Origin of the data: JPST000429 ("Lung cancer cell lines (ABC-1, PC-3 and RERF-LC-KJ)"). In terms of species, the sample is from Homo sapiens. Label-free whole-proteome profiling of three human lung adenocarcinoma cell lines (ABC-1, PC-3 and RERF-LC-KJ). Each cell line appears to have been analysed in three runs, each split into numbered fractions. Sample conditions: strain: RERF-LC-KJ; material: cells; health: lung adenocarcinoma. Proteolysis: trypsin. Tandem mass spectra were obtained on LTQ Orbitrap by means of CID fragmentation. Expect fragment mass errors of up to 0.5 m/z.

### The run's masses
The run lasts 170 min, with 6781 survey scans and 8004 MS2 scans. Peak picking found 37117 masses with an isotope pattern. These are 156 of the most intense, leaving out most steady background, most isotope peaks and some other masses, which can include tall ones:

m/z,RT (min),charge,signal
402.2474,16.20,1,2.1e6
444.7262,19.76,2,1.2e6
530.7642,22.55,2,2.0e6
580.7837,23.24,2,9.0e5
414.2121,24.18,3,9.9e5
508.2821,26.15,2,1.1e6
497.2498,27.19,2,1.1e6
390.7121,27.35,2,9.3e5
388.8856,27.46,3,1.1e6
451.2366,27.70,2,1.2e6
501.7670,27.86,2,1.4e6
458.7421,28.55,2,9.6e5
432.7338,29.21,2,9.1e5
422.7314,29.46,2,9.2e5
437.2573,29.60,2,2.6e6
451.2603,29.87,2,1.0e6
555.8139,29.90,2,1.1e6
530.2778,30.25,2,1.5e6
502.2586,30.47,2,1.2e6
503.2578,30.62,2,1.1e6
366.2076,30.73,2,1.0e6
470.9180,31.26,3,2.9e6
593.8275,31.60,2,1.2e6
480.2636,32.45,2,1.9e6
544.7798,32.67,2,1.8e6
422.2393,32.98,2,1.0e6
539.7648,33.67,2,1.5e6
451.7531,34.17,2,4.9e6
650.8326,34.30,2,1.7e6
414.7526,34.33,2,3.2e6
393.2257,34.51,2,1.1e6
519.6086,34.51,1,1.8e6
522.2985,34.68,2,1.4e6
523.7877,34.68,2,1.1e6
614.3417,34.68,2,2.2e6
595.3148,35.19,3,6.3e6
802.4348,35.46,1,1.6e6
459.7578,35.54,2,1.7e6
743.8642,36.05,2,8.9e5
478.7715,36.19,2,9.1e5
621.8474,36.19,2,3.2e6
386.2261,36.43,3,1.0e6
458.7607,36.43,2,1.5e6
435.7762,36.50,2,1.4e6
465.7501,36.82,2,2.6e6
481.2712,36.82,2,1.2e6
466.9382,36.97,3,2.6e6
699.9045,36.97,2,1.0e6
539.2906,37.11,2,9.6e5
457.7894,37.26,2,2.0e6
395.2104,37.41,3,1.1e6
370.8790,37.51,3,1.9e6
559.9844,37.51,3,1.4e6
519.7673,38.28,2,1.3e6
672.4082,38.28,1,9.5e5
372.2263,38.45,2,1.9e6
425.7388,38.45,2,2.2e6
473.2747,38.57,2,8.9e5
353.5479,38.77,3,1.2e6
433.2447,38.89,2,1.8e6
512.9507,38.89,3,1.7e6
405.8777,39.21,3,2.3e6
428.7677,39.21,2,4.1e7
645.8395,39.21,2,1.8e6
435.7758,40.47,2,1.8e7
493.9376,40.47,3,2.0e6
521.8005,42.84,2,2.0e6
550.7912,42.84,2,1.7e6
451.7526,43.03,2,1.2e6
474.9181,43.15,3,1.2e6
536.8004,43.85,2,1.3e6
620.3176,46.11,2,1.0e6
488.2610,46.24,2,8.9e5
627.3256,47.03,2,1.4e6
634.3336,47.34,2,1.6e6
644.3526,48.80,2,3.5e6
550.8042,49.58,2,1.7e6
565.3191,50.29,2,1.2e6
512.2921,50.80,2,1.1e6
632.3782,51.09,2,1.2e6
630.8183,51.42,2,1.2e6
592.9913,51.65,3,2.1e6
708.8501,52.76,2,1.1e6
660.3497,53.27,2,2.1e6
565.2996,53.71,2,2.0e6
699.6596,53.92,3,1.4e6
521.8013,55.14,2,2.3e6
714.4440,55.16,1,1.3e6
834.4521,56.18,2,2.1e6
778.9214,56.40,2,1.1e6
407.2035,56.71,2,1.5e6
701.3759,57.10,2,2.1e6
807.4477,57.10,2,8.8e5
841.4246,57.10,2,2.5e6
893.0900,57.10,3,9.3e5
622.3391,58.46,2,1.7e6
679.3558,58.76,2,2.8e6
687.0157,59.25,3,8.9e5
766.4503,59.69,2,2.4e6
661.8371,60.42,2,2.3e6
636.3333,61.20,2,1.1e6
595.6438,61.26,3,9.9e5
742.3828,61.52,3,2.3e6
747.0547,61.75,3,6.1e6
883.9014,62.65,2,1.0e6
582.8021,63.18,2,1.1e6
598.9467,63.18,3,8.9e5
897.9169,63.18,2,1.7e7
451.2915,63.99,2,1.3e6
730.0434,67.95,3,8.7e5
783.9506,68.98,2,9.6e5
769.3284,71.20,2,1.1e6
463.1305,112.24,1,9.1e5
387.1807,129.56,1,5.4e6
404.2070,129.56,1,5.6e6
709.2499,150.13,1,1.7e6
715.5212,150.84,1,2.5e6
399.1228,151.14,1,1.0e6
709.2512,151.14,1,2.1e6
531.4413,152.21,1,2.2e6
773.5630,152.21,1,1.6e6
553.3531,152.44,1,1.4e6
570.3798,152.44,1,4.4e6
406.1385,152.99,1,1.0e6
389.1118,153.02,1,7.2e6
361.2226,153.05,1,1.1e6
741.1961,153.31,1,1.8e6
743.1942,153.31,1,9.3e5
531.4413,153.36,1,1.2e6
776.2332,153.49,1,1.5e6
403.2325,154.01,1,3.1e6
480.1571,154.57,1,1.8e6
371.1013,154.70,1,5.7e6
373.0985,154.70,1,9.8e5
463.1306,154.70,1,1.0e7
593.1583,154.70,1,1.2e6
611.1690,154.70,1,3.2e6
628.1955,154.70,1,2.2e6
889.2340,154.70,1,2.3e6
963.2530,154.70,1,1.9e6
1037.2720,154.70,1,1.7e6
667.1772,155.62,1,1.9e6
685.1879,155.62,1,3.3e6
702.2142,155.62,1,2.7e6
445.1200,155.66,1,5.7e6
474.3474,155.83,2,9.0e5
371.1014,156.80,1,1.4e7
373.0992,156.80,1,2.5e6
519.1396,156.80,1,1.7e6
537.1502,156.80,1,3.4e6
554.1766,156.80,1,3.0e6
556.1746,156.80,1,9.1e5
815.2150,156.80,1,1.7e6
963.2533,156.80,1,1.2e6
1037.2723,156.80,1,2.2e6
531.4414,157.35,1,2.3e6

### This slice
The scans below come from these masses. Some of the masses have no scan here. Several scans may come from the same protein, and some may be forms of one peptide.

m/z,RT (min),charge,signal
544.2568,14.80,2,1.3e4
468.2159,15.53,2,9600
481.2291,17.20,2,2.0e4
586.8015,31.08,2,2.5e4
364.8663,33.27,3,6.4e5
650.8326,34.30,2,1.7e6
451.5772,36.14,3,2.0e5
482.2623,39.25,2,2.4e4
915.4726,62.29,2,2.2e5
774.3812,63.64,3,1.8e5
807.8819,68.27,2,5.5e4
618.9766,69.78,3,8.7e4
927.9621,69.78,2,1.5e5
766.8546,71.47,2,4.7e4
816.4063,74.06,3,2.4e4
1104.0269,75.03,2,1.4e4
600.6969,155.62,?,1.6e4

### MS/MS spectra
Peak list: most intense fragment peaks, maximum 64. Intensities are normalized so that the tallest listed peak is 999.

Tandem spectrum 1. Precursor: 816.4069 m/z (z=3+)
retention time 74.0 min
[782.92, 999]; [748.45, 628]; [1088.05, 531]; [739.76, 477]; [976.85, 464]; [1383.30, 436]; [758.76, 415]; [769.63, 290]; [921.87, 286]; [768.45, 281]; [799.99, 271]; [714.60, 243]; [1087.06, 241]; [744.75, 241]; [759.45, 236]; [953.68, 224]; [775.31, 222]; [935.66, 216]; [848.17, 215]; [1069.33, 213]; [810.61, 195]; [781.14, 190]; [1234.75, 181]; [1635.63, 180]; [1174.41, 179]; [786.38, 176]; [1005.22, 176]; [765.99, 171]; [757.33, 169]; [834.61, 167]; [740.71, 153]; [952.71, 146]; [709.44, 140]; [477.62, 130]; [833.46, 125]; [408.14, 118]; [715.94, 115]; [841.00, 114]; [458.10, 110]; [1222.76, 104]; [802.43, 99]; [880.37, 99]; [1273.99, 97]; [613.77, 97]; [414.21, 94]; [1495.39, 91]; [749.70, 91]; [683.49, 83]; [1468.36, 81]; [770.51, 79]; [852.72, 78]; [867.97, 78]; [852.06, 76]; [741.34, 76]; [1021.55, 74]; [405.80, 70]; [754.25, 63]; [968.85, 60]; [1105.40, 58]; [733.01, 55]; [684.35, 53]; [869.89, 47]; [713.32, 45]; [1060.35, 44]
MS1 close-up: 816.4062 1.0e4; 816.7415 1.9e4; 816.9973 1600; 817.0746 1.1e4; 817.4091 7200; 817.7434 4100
Identified fragments: 952.71 -> y8; 1060.35 -> y18++; 1088.05 -> y19++ +G; 1069.33 -> b10; 748.45 -> b14++; 921.87 -> b17++ +SLF; 1021.55 -> b19++ +QA; 1087.06 -> b20++ +M; 782.92 -> b15-H2O++; 976.85 -> b18-H2O++; 810.61 -> precursor-H2O+++
Candidates:
1. AVTGYTDPYTGQQISLFQAMQK [0.90]
Protein: Epiplakin (EPPK1, P58107)

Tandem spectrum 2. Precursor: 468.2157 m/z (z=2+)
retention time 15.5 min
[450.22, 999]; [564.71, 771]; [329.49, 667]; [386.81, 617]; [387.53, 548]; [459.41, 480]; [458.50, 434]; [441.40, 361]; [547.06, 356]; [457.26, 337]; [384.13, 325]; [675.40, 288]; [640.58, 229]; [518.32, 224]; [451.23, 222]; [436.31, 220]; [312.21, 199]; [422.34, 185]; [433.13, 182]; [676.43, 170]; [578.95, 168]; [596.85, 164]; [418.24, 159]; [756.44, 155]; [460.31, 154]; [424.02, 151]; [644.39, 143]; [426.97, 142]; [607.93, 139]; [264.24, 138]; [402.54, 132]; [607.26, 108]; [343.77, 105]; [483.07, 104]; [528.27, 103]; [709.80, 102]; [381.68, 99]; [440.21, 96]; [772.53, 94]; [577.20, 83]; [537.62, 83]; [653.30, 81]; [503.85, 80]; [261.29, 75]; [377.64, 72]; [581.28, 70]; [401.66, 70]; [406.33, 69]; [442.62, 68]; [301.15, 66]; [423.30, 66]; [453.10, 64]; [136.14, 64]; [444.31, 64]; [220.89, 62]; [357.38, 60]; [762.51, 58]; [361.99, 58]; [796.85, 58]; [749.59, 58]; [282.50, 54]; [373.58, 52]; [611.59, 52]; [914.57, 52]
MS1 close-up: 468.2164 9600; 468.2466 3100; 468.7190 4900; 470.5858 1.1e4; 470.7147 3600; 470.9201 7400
Identified fragments: 418.24 -> y3 +QDR; 547.06 -> y4 +E; 675.40 -> y5 +Q; 772.53 -> y6 +P; 386.81 -> y6++; 261.29 -> b2 +YP; 518.32 -> b4 +QE; 459.41 -> precursor-H2O++
Candidates:
1. YPQEQDR [0.90]
Protein: Sugar transporter SWEET1 (SLC50A1, Q9BRV3)

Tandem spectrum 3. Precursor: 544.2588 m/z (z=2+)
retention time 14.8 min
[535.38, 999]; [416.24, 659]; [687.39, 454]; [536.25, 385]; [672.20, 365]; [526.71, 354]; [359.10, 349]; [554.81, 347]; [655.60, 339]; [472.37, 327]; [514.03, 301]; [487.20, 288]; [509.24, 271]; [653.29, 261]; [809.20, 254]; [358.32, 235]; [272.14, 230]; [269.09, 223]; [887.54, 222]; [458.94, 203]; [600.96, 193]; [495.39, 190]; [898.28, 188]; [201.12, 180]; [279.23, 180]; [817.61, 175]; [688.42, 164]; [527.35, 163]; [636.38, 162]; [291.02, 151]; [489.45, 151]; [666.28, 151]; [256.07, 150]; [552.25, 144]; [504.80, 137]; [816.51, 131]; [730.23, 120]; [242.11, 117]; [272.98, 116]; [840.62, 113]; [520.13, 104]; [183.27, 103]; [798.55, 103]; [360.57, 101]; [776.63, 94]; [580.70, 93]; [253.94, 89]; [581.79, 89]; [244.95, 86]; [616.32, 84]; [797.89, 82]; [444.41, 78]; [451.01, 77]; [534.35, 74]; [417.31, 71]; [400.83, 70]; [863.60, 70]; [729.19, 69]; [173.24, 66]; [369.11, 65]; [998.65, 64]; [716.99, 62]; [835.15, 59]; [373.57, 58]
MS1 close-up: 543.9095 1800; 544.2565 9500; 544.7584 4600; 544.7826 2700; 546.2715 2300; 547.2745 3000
Identified fragments: 359.10 -> y3 +SPR; 416.24 -> y4 +G; 487.20 -> y5 +A; 616.32 -> y6 +E; 687.39 -> y7 +A; 887.54 -> y9 +AE; 201.12 -> b2 +AE; 472.37 -> b5 +AEA; 672.20 -> b7 +EA; 729.19 -> b8 +G; 998.65 -> y10-H2O; 173.24 -> a2; 272.14 -> b3 or y2; 816.51 -> y8 or b9; 535.38 -> precursor-H2O++; 417.31 -> y4 13C; 688.42 -> y7 13C
Candidates:
1. AEAEAEAGSPR [0.99]
Protein: Epiplakin (EPPK1, P58107)

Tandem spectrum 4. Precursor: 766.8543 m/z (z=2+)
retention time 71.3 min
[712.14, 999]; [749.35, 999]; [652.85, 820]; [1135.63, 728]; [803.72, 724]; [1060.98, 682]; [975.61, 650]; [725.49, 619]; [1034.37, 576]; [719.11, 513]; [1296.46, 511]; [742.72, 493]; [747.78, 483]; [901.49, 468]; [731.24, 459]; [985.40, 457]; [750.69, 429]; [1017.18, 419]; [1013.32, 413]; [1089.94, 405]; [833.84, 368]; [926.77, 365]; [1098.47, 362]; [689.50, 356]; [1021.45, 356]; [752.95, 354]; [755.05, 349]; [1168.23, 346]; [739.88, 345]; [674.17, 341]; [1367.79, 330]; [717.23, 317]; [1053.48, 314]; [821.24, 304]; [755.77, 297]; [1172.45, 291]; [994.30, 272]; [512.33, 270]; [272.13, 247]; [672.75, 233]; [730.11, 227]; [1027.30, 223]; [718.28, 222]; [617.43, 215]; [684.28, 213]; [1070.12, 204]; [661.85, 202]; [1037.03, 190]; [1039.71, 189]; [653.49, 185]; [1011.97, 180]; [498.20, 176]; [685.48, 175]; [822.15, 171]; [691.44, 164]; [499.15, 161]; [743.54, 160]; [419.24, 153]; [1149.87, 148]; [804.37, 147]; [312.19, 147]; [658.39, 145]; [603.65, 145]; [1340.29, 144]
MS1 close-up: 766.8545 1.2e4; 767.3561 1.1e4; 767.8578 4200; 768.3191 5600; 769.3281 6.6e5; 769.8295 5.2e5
Identified fragments: 512.33 -> y4; 712.14 -> y6 +SL; 1013.32 -> y9 +STI; 821.24 -> b8; 1021.45 -> b10 +SL; 1168.23 -> b11 +F; 1296.46 -> b12 +Q; 822.15 -> b8 13C
Candidates:
1. DPYSGSTISLFQAM[Oxidation] [0.98]
Protein: Plectin (PLEC, Q15149)

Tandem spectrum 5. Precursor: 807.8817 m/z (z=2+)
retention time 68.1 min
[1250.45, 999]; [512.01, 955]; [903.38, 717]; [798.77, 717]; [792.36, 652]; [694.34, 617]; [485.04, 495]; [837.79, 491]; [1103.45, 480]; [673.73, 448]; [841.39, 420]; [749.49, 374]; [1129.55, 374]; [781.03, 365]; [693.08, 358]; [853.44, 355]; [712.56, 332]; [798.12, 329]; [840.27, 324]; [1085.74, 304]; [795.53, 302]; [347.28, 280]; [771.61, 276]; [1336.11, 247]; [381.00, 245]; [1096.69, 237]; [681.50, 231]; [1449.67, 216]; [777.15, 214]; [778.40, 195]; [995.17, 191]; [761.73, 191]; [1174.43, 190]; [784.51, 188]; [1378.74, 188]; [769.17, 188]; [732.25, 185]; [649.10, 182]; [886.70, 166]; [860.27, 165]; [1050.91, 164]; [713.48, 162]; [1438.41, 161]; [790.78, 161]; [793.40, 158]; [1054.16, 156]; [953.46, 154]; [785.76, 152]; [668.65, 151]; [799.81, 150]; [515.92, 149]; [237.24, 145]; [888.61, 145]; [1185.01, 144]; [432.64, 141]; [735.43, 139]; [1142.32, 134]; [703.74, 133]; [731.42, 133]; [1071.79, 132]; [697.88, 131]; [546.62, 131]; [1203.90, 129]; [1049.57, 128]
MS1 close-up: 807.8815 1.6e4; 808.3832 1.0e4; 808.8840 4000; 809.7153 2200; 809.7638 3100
Identified fragments: 237.24 -> y2 +AM[Oxidation]; 512.01 -> y4 +FQ; 712.56 -> y6 +SL; 953.46 -> y8 +QI; 903.38 -> b8; 1103.45 -> b10 +SL; 1250.45 -> b11 +F; 1378.74 -> b12 +Q; 1449.67 -> b13 +A; 798.77 -> precursor-H2O++; 713.48 -> y6 13C
Candidates:
1. DPYTGQQISLFQAM[Oxidation] [0.98]
Protein: Plectin (PLEC, Q15149) (or a close relative)

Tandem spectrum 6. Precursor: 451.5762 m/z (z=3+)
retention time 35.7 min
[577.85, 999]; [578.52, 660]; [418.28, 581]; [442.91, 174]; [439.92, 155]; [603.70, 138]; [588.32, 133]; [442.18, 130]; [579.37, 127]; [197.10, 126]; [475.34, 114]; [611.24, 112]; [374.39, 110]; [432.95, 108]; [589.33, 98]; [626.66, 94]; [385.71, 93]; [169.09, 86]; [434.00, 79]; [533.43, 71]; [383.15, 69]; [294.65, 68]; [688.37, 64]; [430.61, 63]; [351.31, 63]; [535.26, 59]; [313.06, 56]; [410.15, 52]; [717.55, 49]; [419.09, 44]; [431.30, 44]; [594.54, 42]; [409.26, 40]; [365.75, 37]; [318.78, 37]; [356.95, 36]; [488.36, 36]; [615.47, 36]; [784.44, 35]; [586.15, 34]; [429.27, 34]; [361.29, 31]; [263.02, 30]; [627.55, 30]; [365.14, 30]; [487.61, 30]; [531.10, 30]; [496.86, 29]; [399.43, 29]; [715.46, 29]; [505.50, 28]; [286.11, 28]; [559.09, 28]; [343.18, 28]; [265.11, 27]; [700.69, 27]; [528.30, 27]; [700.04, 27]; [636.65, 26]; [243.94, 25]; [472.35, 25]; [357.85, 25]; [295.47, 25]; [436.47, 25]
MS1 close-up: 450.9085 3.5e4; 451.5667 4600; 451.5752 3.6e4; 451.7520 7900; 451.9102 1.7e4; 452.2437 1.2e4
Identified fragments: 439.92 -> y8++; 361.29 -> b3 +RGF; 418.28 -> b4 +G; 475.34 -> b5 +G; 588.32 -> b6 +I; 442.18 -> b9++ +THG; 603.70 -> b12++ +PPE; 374.39 -> y7-H2O++; 197.10 -> b2-NH3; 419.09 -> b4 13C
Candidates:
1. RGFGGITHGPPEK [0.50]
Protein: Very long-chain specific acyl-CoA dehydrogenase, mitochondrial (ACADVL, P49748), if the peptide is right

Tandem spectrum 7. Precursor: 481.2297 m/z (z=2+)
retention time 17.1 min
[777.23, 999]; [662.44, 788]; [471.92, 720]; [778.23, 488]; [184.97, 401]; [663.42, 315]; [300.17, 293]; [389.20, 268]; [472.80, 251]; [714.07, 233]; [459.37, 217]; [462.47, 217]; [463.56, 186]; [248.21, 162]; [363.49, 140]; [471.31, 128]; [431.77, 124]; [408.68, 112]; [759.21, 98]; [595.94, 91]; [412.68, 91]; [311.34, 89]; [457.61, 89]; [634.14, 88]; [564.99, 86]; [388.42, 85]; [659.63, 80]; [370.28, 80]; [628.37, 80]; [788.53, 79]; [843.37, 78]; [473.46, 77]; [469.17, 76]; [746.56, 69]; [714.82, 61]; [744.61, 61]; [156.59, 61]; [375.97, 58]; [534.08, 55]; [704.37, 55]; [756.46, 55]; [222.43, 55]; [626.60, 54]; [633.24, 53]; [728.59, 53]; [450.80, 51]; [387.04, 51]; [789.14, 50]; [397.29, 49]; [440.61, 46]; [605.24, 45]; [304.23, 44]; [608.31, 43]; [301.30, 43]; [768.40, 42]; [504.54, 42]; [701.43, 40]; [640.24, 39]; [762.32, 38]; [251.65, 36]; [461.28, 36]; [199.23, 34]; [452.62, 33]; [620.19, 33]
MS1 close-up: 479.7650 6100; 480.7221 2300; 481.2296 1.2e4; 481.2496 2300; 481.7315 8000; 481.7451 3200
Identified fragments: 248.21 -> y2 +TK; 564.99 -> y5 +SDD; 662.44 -> y6 +P; 777.23 -> y7 +D; 389.20 -> y7++; 184.97 -> b2 +LA; 300.17 -> b3 +D; 397.29 -> b4 +P; 714.07 -> b7 +SDD; 759.21 -> y7-H2O; 471.92 -> precursor-H2O++; 663.42 -> y6 13C; 778.23 -> y7 13C
Candidates:
1. LADPSDDTK [0.98]
Protein: Plectin (PLEC, Q15149) (or a close relative)

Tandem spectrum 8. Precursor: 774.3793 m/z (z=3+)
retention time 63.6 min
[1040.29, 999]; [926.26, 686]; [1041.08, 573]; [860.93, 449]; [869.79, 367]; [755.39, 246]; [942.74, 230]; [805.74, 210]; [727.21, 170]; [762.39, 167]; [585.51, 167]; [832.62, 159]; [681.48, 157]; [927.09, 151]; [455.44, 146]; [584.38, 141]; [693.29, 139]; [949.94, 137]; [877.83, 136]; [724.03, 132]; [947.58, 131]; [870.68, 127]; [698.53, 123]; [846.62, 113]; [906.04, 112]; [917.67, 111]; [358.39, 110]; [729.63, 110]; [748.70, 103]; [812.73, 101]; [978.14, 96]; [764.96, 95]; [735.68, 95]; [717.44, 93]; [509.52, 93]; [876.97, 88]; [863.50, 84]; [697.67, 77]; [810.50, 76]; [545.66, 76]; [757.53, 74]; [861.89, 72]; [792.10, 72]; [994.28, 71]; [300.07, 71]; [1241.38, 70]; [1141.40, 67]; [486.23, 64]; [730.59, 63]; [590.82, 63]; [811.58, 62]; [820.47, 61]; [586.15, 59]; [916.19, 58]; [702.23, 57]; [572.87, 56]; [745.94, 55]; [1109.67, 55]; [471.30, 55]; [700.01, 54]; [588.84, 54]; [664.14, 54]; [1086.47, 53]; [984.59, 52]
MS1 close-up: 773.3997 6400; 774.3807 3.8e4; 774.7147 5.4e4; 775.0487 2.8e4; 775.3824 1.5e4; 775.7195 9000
Identified fragments: 590.82 -> y9++; 805.74 -> y13++; 869.79 -> y14++ +Q; 926.26 -> y15++ +L; 1040.29 -> y17++ +DL; 471.30 -> b4; 584.38 -> b5 +L; 1141.40 -> b10; 700.01 -> b12++ +EK; 810.50 -> b7-NH3; 755.39 -> b13-H2O++
Candidates:
1. LEDLLQDAQDEKEQLNEYK [0.25]
2. IWGQ[Deamidated]QTDGMKLEFGEENLPK [0.10]
3. IWGQQTDGMKLEFGEEN[Deamidated]LPK [0.05]

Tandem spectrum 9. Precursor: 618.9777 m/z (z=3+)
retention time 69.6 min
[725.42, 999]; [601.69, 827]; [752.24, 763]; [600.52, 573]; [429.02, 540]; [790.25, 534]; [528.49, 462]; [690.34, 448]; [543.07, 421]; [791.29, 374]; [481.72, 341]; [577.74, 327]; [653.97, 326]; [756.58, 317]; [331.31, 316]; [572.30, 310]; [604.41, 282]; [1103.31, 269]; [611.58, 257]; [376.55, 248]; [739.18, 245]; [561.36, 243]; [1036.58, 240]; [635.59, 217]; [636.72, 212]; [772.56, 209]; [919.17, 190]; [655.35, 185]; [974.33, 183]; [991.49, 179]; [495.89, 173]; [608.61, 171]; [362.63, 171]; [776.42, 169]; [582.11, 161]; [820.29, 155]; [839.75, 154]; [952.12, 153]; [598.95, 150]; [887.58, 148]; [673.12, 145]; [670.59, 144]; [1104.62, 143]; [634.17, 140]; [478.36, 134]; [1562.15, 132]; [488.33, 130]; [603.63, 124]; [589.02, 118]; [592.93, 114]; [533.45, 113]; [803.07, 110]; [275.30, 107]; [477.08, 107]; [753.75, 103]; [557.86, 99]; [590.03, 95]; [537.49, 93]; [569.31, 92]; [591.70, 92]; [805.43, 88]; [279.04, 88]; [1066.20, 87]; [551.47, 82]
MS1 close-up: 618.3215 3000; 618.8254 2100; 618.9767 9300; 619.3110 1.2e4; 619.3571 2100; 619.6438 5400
Identified fragments: 275.30 -> y2 +QK; 752.24 -> y6; 533.45 -> y9++ +ISL; 790.25 -> b7; 495.89 -> b9++ +IS; 1103.31 -> b10 +L; 725.42 -> b13++ +FQA; 543.07 -> b10-H2O++; 634.17 -> a6; 477.08 -> y4 or b4
Candidates:
1. DPYTGQQISLFQAMQK [0.90]
Protein: Plectin (PLEC, Q15149) (or a close relative)

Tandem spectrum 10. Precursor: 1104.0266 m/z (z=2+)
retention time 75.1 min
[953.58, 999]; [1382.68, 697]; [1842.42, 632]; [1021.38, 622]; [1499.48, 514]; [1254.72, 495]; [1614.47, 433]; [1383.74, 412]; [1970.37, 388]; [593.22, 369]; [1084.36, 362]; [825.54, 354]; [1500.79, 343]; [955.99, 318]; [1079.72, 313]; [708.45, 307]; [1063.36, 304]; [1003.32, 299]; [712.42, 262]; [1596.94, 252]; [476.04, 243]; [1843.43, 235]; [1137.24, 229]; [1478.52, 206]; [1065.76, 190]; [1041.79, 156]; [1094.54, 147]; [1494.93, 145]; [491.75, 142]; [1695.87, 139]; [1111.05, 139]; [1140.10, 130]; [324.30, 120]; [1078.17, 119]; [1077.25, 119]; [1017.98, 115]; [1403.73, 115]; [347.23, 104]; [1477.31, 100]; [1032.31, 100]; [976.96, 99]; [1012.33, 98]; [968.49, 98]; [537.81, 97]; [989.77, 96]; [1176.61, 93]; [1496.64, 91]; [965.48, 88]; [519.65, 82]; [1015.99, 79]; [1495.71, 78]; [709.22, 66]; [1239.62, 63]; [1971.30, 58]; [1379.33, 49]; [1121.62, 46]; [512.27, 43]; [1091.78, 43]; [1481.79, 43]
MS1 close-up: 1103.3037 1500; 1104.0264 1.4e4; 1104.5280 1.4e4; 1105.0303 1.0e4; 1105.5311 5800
Relative to scan 5, the neutral mass is about 592.29 Da heavier. The peaks in common include that scan's y4, y6 and y8. Shifted by that mass: scan 5's b10 to 1695.87 (b16 here).
Identified fragments: 512.27 -> y4; 712.42 -> y6 +SL; 825.54 -> y7 +I; 953.58 -> y8 +Q; 1239.62 -> y11 +TGQ; 1499.48 -> y13 +PY; 1614.47 -> y14 +D; 593.22 -> b6; 708.45 -> b7 +D; 968.49 -> b9 +PY; 1254.72 -> b12 +TGQ; 1382.68 -> b13 +Q; 1695.87 -> b16 +ISL; 347.23 -> y3-H2O; 1121.62 -> y10-NH3; 1481.79 -> y13-H2O; 1596.94 -> y14-H2O; 1383.74 -> b13 13C
Candidates:
1. AVTGYTDPYTGQQISLFQAM[Oxidation] [0.99]
Protein: Epiplakin (EPPK1, P58107)

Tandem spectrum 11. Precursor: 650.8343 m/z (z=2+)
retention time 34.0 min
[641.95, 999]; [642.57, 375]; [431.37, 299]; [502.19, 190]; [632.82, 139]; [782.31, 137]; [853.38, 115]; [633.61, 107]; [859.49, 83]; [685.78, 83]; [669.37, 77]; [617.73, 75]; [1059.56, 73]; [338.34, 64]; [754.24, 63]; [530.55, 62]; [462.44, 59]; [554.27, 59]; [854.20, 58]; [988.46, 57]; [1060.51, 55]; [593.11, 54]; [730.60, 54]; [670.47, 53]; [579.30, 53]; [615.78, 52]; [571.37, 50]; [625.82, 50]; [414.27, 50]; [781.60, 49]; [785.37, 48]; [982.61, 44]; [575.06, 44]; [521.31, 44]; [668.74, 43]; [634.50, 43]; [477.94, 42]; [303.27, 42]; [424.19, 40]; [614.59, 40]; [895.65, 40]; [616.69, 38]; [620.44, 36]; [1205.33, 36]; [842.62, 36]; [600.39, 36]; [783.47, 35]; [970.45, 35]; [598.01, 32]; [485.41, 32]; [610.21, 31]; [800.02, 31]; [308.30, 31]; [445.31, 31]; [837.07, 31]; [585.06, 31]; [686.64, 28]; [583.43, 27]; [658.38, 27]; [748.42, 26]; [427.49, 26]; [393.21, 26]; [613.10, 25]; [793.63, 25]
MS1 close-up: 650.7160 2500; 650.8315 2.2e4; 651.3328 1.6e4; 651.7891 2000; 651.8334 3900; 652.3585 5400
Identified fragments: 303.27 -> y2 +QR; 431.37 -> y3 +Q; 502.19 -> y4 +A; 859.49 -> y7 +EDL; 988.46 -> y8 +E; 1059.56 -> y9 +A; 571.37 -> b5; 424.19 -> b4-H2O; 554.27 -> b5-NH3; 669.37 -> b6-NH3; 782.31 -> b7-NH3; 853.38 -> b8-NH3; 641.95 -> precursor-H2O++; 783.47 -> b7-NH3 13C; 854.20 -> b8-NH3 13C; 1060.51 -> y9 13C
Candidates:
1. QLAEEDLAQQR [0.99]
Protein: Plectin (PLEC, Q15149)

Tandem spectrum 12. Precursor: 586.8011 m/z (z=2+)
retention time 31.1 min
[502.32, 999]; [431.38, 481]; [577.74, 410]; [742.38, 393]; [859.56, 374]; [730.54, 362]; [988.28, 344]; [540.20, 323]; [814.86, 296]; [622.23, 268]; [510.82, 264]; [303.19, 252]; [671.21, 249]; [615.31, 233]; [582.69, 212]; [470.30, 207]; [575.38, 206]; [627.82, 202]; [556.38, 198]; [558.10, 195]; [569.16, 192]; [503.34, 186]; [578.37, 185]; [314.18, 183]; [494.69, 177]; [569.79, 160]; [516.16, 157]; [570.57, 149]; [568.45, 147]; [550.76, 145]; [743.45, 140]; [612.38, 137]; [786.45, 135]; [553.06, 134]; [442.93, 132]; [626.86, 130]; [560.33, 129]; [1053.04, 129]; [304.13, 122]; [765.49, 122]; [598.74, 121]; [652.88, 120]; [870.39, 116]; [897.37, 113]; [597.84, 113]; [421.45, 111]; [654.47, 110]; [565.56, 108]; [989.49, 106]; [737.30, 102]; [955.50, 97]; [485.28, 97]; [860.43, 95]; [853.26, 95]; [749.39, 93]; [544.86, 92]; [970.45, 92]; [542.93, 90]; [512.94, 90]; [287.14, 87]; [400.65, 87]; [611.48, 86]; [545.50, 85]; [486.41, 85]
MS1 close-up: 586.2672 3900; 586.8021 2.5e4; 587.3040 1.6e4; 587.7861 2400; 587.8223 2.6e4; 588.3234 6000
Compared with scan 11, this peptide measures about 128.07 Da lighter. Recurring here: scan 11's y2, y3, y4, y7 and y8.
Identified fragments: 303.19 -> y2 +QR; 431.38 -> y3 +Q; 502.32 -> y4 +A; 615.31 -> y5 +L; 730.54 -> y6 +D; 859.56 -> y7 +E; 988.28 -> y8 +E; 314.18 -> b3 +LAE; 558.10 -> b5 +ED; 671.21 -> b6 +L; 742.38 -> b7 +A; 870.39 -> b8 +Q; 485.28 -> y4-NH3; 540.20 -> b5-H2O; 577.74 -> precursor-H2O++; 503.34 -> y4 13C; 743.45 -> b7 13C; 860.43 -> y7 13C
Candidates:
1. LAEEDLAQQR [0.99]
Protein: Plectin (PLEC, Q15149)

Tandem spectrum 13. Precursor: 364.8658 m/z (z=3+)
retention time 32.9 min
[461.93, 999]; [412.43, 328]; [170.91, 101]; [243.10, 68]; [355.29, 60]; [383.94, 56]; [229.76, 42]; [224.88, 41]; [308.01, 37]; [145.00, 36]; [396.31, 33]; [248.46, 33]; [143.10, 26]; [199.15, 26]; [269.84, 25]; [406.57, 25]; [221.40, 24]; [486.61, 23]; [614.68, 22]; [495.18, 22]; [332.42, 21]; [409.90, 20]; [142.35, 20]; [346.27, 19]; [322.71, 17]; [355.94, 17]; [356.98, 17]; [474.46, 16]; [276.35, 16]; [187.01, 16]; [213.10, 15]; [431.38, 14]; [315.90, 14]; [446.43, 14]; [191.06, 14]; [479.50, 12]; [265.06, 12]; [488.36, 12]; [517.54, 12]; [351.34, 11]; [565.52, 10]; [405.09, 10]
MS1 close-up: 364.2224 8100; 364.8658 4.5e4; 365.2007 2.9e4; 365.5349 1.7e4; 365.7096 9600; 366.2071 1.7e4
Identified fragments: 412.43 -> y8++; 461.93 -> y9++ +V; 170.91 -> b2 +AV; 495.18 -> b6-H2O; 143.10 -> a2
Candidates:
1. AVVTAATMSNK [0.50]
Protein: Metabotropic glutamate receptor 4 (GRM4, Q14833), if the peptide is right

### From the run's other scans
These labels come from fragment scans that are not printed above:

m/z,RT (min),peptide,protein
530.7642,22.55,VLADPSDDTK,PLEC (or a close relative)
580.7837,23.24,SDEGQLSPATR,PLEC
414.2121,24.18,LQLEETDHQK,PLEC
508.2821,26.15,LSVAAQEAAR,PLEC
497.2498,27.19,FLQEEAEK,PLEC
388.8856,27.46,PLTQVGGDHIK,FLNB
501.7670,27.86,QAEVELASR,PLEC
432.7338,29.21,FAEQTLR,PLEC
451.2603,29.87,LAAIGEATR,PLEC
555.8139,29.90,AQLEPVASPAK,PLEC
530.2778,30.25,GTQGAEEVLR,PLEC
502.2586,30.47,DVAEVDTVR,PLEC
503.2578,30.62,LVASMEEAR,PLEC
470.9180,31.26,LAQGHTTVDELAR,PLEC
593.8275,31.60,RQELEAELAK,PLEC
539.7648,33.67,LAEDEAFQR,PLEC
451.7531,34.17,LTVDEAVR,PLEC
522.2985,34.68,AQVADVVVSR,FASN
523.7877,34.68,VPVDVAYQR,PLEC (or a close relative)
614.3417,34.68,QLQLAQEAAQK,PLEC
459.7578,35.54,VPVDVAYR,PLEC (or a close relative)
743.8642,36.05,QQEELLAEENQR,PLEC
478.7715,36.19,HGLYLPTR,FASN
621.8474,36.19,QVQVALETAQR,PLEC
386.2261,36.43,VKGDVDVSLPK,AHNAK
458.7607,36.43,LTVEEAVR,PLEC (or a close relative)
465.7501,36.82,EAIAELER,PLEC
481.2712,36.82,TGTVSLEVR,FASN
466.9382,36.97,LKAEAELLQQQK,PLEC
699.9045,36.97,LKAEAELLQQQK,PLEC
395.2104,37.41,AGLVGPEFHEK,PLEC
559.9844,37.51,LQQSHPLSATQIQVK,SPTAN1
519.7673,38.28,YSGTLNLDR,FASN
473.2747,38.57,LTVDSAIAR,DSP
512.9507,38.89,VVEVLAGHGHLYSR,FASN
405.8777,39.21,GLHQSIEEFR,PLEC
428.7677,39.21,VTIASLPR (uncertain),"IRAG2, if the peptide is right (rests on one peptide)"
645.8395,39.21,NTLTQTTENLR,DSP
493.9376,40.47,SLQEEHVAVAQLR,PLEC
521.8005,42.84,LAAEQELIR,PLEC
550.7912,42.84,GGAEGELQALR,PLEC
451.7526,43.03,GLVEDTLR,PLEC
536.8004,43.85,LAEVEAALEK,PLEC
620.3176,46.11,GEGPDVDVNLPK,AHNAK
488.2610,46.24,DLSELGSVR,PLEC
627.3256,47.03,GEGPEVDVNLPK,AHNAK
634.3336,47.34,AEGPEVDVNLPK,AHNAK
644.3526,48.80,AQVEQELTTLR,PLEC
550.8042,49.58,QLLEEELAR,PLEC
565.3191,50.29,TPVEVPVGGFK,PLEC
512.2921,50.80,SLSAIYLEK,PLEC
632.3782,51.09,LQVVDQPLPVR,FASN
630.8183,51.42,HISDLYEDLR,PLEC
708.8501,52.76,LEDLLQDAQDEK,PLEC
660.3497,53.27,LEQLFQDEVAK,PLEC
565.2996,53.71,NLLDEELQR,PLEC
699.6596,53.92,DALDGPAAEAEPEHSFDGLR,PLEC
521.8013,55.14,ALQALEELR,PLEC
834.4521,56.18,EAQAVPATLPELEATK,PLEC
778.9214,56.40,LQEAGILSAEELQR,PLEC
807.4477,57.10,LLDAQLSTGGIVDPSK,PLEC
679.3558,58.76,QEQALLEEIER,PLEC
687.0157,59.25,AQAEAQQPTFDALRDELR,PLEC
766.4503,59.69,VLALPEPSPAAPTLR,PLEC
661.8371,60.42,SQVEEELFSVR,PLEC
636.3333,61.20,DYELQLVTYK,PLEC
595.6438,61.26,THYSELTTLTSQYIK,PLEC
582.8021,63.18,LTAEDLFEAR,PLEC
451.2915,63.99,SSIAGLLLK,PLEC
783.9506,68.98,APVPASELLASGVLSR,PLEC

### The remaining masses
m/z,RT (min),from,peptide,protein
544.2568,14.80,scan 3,AEAEAEAGSPR,EPPK1
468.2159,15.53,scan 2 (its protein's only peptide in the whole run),YPQEQDR,SLC50A1 (rests on one peptide)
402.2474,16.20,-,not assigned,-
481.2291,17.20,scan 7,LADPSDDTK,PLEC (or a close relative)
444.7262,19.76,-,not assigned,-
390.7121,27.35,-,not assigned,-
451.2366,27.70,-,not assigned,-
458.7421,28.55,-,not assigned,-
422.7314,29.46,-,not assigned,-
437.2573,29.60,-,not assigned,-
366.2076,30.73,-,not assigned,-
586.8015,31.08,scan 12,LAEEDLAQQR,PLEC
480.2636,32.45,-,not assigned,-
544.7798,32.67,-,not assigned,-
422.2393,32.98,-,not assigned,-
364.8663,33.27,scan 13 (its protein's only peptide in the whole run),AVVTAATMSNK (only a guess),"GRM4, if the peptide is right (rests on one peptide)"
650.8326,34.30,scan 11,QLAEEDLAQQR,PLEC
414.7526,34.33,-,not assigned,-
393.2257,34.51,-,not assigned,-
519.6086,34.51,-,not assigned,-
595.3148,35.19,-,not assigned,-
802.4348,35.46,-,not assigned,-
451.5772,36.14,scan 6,RGFGGITHGPPEK (uncertain),"ACADVL, if the peptide is right"
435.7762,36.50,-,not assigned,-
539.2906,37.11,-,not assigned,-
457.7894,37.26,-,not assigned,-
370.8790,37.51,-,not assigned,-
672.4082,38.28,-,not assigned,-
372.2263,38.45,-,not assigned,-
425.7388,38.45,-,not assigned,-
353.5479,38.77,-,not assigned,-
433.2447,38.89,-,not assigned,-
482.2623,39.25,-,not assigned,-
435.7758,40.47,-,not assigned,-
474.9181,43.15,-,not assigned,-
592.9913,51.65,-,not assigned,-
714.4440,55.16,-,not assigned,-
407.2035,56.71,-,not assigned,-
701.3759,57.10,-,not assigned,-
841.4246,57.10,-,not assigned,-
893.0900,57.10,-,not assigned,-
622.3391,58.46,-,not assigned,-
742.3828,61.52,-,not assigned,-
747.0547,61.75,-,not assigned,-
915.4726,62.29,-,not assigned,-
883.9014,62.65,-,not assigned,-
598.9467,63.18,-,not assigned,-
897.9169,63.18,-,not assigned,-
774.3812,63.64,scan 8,LEDLLQDAQDEKEQLNEYK (only a guess),-
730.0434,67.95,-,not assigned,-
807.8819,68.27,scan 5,DPYTGQQISLFQAM[Oxidation],PLEC (or a close relative)
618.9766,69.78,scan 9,DPYTGQQISLFQAMQK,PLEC (or a close relative)
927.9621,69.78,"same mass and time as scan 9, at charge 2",DPYTGQQISLFQAMQK,PLEC (or a close relative)
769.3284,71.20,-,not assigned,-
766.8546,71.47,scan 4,DPYSGSTISLFQAM[Oxidation],PLEC
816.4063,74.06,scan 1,AVTGYTDPYTGQQISLFQAMQK,EPPK1
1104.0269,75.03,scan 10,AVTGYTDPYTGQQISLFQAM[Oxidation],EPPK1
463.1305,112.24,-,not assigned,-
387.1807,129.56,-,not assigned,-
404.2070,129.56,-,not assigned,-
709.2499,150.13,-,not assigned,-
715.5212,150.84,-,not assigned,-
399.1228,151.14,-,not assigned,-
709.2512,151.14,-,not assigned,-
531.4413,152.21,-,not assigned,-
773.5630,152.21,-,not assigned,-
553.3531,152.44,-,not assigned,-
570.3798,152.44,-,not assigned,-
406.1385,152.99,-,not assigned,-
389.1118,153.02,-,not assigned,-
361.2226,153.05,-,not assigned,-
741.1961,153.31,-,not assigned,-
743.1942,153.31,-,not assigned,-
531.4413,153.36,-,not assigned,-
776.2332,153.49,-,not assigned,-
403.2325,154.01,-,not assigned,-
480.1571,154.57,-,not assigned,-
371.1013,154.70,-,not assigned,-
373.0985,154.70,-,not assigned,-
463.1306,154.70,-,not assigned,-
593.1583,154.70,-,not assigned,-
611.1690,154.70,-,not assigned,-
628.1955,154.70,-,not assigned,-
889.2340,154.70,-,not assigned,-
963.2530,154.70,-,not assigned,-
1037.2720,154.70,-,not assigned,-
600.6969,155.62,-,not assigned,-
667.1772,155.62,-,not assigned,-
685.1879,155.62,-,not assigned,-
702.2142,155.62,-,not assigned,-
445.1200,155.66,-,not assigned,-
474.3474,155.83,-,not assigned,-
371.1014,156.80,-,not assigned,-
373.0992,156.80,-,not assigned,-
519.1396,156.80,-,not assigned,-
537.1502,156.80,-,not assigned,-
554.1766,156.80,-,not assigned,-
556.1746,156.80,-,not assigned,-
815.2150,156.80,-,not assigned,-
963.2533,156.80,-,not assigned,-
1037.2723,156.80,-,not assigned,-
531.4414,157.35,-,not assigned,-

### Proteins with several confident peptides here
- Scans 1, 3 and 10: 3 peptides of Epiplakin (EPPK1, P58107). These scans cover residues 687-708 and 4637-4647 of its 5088 residues.
- Scans 4, 5, 7, 9, 11 and 12: 6 peptides of Plectin (PLEC, Q15149). These scans cover residues 2432-2442, 2916-2931, 2980-2988 and 3575-3588 of its 4684 residues. 3 of the peptides could also come from a close relative.